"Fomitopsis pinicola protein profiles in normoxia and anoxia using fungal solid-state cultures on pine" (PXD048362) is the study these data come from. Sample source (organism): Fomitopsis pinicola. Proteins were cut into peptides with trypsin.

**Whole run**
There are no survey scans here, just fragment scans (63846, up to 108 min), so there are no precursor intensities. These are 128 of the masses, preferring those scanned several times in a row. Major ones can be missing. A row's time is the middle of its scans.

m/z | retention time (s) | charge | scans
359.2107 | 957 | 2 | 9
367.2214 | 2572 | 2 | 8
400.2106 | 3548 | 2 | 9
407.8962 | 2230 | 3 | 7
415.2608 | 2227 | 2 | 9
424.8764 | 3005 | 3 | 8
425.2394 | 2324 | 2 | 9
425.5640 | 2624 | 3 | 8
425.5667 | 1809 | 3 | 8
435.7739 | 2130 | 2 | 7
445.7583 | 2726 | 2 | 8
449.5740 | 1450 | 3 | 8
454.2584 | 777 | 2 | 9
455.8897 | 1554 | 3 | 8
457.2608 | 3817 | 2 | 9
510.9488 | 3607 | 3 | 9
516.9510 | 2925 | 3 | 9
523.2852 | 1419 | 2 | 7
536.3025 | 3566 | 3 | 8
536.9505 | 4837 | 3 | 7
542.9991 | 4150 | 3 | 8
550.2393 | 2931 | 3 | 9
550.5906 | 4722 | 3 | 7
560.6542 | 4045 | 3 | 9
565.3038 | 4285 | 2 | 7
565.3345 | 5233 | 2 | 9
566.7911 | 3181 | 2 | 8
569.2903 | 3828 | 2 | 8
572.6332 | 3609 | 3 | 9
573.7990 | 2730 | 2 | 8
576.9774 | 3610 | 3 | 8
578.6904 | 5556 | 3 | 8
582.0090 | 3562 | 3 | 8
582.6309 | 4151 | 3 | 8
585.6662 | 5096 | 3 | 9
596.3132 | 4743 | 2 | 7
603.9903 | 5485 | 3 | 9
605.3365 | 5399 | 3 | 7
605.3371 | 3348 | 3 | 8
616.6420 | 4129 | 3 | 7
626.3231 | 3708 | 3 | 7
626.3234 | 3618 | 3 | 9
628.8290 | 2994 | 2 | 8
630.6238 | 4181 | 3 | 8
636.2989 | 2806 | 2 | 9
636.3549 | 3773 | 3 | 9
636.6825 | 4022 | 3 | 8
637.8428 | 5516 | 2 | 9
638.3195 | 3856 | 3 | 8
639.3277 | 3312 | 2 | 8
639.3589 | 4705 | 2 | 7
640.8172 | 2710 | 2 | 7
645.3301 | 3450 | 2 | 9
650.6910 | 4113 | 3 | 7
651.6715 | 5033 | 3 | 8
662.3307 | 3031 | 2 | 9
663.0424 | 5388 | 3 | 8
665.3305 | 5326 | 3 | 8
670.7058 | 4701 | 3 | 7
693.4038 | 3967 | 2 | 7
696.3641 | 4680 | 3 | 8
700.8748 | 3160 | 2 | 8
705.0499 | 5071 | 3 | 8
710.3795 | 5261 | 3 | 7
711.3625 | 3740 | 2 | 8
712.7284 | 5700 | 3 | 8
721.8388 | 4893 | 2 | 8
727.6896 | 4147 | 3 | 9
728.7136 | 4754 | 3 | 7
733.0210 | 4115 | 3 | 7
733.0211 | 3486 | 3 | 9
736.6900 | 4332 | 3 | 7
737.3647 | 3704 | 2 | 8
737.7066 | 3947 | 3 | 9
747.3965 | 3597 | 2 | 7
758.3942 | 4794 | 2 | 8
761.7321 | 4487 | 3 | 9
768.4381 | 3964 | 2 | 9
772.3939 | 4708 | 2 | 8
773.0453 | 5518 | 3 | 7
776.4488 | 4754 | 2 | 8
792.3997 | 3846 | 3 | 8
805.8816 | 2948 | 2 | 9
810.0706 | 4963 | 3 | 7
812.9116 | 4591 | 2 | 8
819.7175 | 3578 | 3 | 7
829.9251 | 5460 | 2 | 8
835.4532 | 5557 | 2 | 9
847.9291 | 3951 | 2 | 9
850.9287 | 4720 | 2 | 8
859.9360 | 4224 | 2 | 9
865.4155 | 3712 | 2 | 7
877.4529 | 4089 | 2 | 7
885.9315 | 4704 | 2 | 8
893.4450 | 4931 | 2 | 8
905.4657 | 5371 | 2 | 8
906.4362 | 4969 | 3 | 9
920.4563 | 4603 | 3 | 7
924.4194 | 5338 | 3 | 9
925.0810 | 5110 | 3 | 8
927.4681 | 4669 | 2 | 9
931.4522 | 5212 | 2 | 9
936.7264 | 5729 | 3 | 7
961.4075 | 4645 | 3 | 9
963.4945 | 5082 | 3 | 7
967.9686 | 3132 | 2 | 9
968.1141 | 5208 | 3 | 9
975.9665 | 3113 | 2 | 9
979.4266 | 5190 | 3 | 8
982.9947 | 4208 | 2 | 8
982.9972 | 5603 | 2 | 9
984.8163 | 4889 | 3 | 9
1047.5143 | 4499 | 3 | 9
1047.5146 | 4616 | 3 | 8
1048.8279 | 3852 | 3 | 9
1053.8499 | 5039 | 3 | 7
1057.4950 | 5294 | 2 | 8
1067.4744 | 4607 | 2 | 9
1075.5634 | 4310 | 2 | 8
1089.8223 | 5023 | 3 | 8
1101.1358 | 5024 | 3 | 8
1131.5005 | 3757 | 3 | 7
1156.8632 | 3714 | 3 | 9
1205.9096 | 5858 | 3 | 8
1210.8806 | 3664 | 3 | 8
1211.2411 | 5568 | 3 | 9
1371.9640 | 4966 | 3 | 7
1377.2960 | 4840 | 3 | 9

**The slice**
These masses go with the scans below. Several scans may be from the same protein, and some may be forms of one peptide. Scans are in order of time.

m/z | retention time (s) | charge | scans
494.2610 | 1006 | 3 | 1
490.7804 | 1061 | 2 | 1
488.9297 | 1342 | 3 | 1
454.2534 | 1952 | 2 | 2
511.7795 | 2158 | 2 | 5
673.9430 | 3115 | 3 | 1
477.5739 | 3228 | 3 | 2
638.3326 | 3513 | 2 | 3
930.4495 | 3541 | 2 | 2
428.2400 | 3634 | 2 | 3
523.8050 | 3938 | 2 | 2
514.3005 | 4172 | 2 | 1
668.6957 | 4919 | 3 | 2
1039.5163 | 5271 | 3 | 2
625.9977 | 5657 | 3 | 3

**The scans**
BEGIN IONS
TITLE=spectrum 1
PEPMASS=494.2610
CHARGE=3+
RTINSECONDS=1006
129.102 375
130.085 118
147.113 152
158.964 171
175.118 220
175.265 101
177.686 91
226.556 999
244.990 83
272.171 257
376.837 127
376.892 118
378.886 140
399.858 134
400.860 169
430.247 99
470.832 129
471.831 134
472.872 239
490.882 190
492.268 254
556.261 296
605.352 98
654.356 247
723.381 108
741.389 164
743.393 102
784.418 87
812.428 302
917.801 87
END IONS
First choice: RPITADSAIM[Oxidation]HPR, probability 0.99
Source protein: Clathrin heavy chain (FOMPIDRAFT_98027, S8FRR9, Fomitopsis schrenkii)
Peak labels:
175.118,y1
272.171,y2
492.268,y4-CH4SO
556.261,y4
605.352,y5-CH4SO
654.356,b6
723.381,b7-H2O
741.389,b7
812.428,b8

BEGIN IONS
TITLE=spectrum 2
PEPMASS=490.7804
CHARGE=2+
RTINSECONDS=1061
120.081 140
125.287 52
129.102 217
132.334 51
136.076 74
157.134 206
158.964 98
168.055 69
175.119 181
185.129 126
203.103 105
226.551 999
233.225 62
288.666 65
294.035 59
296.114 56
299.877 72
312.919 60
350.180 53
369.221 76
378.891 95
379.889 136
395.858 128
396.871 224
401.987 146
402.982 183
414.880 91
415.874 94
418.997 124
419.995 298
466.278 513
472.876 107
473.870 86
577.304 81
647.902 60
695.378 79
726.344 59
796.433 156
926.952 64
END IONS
First choice: ALTTQPPPR, probability 0.99
Source protein: non-specific serine/threonine protein kinase (FOMPIDRAFT_1021646, S8FUH0, Fomitopsis schrenkii)
Peak labels:
157.134,a2
175.119,y1
185.129,b2
466.278,y4
796.433,y7

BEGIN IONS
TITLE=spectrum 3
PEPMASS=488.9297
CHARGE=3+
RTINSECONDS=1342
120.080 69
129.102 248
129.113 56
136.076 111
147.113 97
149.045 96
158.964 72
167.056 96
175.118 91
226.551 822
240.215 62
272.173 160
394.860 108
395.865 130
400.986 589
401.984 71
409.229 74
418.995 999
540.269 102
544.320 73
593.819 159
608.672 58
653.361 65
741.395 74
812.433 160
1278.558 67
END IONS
Against scan 1, the neutral mass is about 15.99 Da lighter. The peaks in common include that scan's b7, b8, y1 and y2. Shifted by that mass: that scan's y4 to 540.269.
First choice: RPITADSAIMHPR, probability 0.99
Source protein: Clathrin heavy chain (FOMPIDRAFT_98027, S8FRR9, Fomitopsis schrenkii)
Peak labels:
129.113,a1
175.118,y1
272.173,y2
409.229,y3
540.269,y4
653.361,y5
741.395,b7
812.433,b8

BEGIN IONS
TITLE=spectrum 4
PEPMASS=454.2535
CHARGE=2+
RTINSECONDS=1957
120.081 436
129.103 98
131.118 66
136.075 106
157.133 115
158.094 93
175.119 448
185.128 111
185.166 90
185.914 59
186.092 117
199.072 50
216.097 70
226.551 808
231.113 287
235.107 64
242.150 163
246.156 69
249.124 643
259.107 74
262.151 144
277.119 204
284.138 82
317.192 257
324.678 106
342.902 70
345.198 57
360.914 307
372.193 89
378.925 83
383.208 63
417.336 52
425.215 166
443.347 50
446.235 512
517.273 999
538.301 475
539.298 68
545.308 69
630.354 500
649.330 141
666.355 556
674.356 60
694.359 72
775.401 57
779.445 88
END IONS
First choice: GAIQLYSR, probability 0.99
Source protein: Clathrin heavy chain (FOMPIDRAFT_98027, S8FRR9, Fomitopsis schrenkii)
Peak labels:
136.075,imm Y
158.094,y1-NH3
175.119,y1
242.150,b3
262.151,y2
324.678,y5-H2O(2+)
425.215,y3
538.301,y4
649.330,y5-NH3
666.355,y5
779.445,y6

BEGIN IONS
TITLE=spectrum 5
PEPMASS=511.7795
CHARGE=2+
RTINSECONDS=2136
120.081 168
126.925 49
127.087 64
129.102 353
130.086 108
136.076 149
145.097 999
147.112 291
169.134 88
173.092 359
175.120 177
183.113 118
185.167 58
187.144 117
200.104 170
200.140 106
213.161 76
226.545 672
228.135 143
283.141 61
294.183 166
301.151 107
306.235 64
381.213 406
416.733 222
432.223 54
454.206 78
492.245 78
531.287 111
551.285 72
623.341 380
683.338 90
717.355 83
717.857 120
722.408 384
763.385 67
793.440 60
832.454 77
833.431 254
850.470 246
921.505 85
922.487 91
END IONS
First choice: TAQVIESFK, probability 0.99
Source protein: Clathrin heavy chain (FOMPIDRAFT_98027, S8FRR9, Fomitopsis schrenkii)
Peak labels:
120.081,imm F
129.102,y1-H2O
130.086,y1-NH3
145.097,a2
147.112,y1
173.092,b2
185.167,VI-CO internal
200.104,AQ internal
200.140,QV-CO internal
213.161,VI internal
228.135,QV internal
283.141,b3-H2O
294.183,y2
301.151,b3
381.213,y3
416.733,y7-H2O(2+)
492.245,y4-H2O
623.341,y5
722.408,y6
832.454,y7-H2O
850.470,y7
921.505,y8

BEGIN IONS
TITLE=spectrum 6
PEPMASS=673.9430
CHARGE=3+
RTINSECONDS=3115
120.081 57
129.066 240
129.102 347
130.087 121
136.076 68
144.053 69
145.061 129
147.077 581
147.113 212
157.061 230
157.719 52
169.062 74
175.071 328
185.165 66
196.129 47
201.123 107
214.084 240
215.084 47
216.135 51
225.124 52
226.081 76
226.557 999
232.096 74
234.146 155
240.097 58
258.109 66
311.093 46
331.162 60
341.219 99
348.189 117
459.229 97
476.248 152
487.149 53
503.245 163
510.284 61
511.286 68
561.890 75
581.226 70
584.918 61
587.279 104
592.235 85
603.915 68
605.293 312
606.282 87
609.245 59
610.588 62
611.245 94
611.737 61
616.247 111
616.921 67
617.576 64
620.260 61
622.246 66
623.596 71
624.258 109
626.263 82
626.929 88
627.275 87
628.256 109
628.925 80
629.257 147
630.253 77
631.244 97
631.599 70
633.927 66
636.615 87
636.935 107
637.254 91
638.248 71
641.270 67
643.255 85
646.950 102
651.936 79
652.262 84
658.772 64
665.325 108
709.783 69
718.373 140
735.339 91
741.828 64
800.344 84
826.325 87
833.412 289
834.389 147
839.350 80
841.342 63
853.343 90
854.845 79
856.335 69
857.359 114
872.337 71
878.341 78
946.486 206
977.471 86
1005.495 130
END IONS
First choice: unknown

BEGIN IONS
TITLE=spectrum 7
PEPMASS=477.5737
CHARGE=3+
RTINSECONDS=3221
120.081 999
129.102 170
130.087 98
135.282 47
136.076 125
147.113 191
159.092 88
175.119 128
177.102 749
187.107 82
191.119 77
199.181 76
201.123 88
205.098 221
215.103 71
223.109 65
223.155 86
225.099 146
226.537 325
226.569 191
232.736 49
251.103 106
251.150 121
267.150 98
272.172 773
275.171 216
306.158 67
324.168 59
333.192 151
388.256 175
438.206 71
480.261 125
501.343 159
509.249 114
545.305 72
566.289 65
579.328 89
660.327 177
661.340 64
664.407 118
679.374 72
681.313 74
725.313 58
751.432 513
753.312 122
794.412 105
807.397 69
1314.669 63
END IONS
First choice: SHVNAEDVVFWK, probability 0.99
Source protein: Clathrin heavy chain (FOMPIDRAFT_98027, S8FRR9, Fomitopsis schrenkii)
Peak labels:
120.081,imm F
129.102,y1-H2O
130.087,y1-NH3
147.113,y1
159.092,imm W
225.099,b2
306.158,b3-H2O
324.168,b3
333.192,y2
438.206,b4
480.261,y3
509.249,b5
579.328,y4
753.312,b7
Likely also present: GFSYIIGAK, 2+, precursor 478.27. Ions: b2 205.098, y3 275.171, y4 388.256, y5 501.343, y6 664.407, y7 751.432

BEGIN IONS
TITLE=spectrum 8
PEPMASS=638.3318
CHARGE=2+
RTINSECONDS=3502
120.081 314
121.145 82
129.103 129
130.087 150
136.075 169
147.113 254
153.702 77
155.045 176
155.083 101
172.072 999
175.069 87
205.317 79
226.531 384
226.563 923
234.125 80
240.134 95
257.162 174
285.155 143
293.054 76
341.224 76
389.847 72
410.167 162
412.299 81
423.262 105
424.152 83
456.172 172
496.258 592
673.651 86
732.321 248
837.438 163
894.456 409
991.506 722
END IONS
First choice: GNLPGADDLYIK, probability 0.99
Source protein: Clathrin heavy chain (FOMPIDRAFT_98027, S8FRR9, Fomitopsis schrenkii)
Peak labels:
129.103,y1-H2O
130.087,y1-NH3
136.075,imm Y
147.113,y1
155.045,b2-NH3
155.083,PG internal
172.072,b2
257.162,a3
285.155,b3
423.262,y3
456.172,PGADD internal
496.258,y9(2+)
837.438,y7
894.456,y8
991.506,y9

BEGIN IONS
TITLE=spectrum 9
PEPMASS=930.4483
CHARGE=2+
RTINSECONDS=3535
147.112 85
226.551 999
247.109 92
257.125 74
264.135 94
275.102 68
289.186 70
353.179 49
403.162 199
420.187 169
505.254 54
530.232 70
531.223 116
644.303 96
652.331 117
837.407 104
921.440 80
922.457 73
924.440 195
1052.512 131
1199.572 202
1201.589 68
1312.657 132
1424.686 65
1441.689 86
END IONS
First choice: QYQQLFQSGQFSEAAK, probability 0.99
Source protein: Clathrin heavy chain (FOMPIDRAFT_98027, S8FRR9, Fomitopsis schrenkii)
Peak labels:
147.112,y1
257.125,QQ internal
264.135,a2
275.102,b2-NH3
289.186,y3
403.162,b3-NH3
420.187,b3
505.254,y5
530.232,b4-H2O
531.223,b4-NH3
644.303,b5-NH3
652.331,y6
837.407,y8
921.440,precursor-H2O(2+)
924.440,y9
1052.512,y10
1199.572,y11
1312.657,y12

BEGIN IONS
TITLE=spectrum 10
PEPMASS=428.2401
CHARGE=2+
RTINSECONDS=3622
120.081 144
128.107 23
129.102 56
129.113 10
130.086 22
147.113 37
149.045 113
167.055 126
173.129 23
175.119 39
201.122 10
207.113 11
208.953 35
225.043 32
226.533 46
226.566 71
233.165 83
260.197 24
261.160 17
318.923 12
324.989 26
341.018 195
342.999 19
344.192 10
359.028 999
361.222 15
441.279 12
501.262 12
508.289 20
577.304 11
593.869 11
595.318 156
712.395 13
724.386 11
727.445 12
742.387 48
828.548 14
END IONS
First choice: LFSFSVR, probability 0.90
Source protein: Clathrin heavy chain (FOMPIDRAFT_98027, S8FRR9, Fomitopsis schrenkii)
Peak labels:
120.081,imm F
129.113,imm R
175.119,y1
233.165,a2
261.160,b2
344.192,y3-NH3
361.222,y3
508.289,y4
577.304,y5-H2O
595.318,y5
724.386,y6-H2O
742.387,y6

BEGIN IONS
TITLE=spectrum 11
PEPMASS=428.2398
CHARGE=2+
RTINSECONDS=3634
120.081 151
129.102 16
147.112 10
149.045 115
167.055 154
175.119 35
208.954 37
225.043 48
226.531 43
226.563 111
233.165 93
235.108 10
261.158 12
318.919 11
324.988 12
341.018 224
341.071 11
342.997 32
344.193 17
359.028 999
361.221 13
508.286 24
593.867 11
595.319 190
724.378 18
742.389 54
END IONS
Same precursor as scan 10 and at about the same time. Recurring here: scan 10's b2, y1, y3, y4, y5 and y6.
First choice: LFSFSVR, probability 0.90
Source protein: Clathrin heavy chain (FOMPIDRAFT_98027, S8FRR9, Fomitopsis schrenkii)
Peak labels:
120.081,imm F
175.119,y1
233.165,a2
261.158,b2
344.193,y3-NH3
361.221,y3
508.286,y4
595.319,y5
724.378,y6-H2O
742.389,y6

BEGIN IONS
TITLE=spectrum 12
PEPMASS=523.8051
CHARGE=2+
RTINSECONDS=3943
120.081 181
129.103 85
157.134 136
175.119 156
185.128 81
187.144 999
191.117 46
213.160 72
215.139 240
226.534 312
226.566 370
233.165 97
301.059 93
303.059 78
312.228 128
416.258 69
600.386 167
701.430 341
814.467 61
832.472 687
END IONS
First choice: TIMTALLQR, probability 0.99
Source protein: non-specific serine/threonine protein kinase (FOMPIDRAFT_1021646, S8FUH0, Fomitopsis schrenkii)
Peak labels:
157.134,AL-CO internal
175.119,y1
185.128,AL internal
187.144,a2
215.139,b2
416.258,y3
600.386,y5
701.430,y6
814.467,y7-H2O
832.472,y7

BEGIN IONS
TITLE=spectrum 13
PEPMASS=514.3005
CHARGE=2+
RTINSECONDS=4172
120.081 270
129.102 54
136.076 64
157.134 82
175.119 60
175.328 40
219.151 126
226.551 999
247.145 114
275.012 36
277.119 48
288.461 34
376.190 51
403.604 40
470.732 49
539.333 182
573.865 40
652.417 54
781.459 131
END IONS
First choice: VFEIPLGPR, probability 0.99
Source protein: N-acetyltransferase domain-containing protein (FOMPIDRAFT_1051978, S8DXY6, Fomitopsis schrenkii)
Peak labels:
120.081,imm F
175.119,y1
219.151,a2
247.145,b2
376.190,b3
539.333,y5
652.417,y6
781.459,y7

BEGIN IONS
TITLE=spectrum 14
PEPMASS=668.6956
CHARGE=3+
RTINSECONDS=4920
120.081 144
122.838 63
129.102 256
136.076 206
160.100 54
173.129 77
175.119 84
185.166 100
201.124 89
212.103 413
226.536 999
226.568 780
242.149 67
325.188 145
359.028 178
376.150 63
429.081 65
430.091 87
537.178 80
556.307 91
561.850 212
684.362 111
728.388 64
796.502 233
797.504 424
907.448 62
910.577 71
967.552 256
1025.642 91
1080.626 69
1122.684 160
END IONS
First choice: KVGYTPDYIGLLQHIMR, probability 0.90
Source protein: Clathrin heavy chain (FOMPIDRAFT_98027, S8FRR9, Fomitopsis schrenkii)
Peak labels:
136.076,imm Y
175.119,y1
556.307,y4
684.362,y5
728.388,y12(2+)
967.552,y8
1080.626,y9

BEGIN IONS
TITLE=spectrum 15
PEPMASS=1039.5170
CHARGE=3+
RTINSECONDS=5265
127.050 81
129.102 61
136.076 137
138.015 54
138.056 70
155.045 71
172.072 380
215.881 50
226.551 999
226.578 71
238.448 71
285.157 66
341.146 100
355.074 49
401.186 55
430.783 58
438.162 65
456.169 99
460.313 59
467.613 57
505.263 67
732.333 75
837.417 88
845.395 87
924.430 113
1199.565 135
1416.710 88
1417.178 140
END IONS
Against scan 9, the neutral mass is about 1256.65 Da heavier. Recurring here: that scan's y5, y8, y9 and y11.
First choice: GNLPGADDLYIKQYQQLFQSGQFSEAAK, probability 0.60
Source protein: Clathrin heavy chain (FOMPIDRAFT_98027, S8FRR9, Fomitopsis schrenkii), if the peptide is right
Peak labels:
129.102,y1-H2O
136.076,imm Y
155.045,b2-NH3
172.072,b2
285.157,b3
341.146,PGAD internal
505.263,y5
837.417,y8
924.430,y9
1199.565,y11
1416.710,y25(2+)

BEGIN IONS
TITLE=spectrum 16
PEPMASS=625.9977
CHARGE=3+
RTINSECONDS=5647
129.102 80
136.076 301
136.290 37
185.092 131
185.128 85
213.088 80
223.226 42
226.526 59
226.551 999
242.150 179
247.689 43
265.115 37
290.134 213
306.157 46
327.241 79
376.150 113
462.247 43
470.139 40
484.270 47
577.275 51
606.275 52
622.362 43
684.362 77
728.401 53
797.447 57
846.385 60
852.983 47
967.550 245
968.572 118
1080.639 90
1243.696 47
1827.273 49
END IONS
Relative to scan 14, this peptide measures about 128.09 Da lighter. Recurring here: that scan's y5, y8, y9 and y12(2+).
First choice: VGYTPDYIGLLQHIMR, probability 0.90
Source protein: Clathrin heavy chain (FOMPIDRAFT_98027, S8FRR9, Fomitopsis schrenkii)
Peak labels:
129.102,a2
136.076,imm Y
306.157,y2
376.150,PDY internal
484.270,y8(2+)
622.362,y10(2+)
684.362,y5
728.401,y12(2+)
797.447,y6
967.550,y8
1080.639,y9
1243.696,y10

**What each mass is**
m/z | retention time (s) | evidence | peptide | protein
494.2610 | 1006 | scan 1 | RPITADSAIM[Oxidation]HPR | Clathrin heavy chain (S8FRR9)
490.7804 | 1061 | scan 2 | ALTTQPPPR | non-specific serine/threonine protein kinase (S8FUH0)
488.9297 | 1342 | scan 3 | RPITADSAIMHPR | Clathrin heavy chain (S8FRR9)
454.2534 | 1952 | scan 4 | GAIQLYSR | Clathrin heavy chain (S8FRR9)
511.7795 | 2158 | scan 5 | TAQVIESFK | Clathrin heavy chain (S8FRR9)
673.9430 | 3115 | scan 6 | no label | -
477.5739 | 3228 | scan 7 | SHVNAEDVVFWK | Clathrin heavy chain (S8FRR9)
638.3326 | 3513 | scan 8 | GNLPGADDLYIK | Clathrin heavy chain (S8FRR9)
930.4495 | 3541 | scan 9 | QYQQLFQSGQFSEAAK | Clathrin heavy chain (S8FRR9)
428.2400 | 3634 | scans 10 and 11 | LFSFSVR | Clathrin heavy chain (S8FRR9)
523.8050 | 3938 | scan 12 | TIMTALLQR | non-specific serine/threonine protein kinase (S8FUH0)
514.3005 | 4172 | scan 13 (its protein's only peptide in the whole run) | VFEIPLGPR | N-acetyltransferase domain-containing protein (S8DXY6) (rests on one peptide)
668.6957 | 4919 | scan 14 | KVGYTPDYIGLLQHIMR | Clathrin heavy chain (S8FRR9)
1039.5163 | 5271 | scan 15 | GNLPGADDLYIKQYQQLFQSGQFSEAAK (uncertain) | Clathrin heavy chain (S8FRR9), if the peptide is right
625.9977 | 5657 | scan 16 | VGYTPDYIGLLQHIMR | Clathrin heavy chain (S8FRR9)

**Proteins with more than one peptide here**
- Scans 1, 3, 4, 5, 7, 8, 9, 10, 11, 14 and 16: 9 peptides of Clathrin heavy chain (FOMPIDRAFT_98027, S8FRR9, Fomitopsis schrenkii). These scans cover residues 64-76, 101-112, 185-192, 221-227, 360-387, 399-407 and 512-528 of its 1686 residues. Scan 15 may belong here too.
- Scans 2 and 12: 2 peptides of non-specific serine/threonine protein kinase (FOMPIDRAFT_1021646, S8FUH0, Fomitopsis schrenkii). These scans cover residues 74-82 and 436-444 of its 545 residues.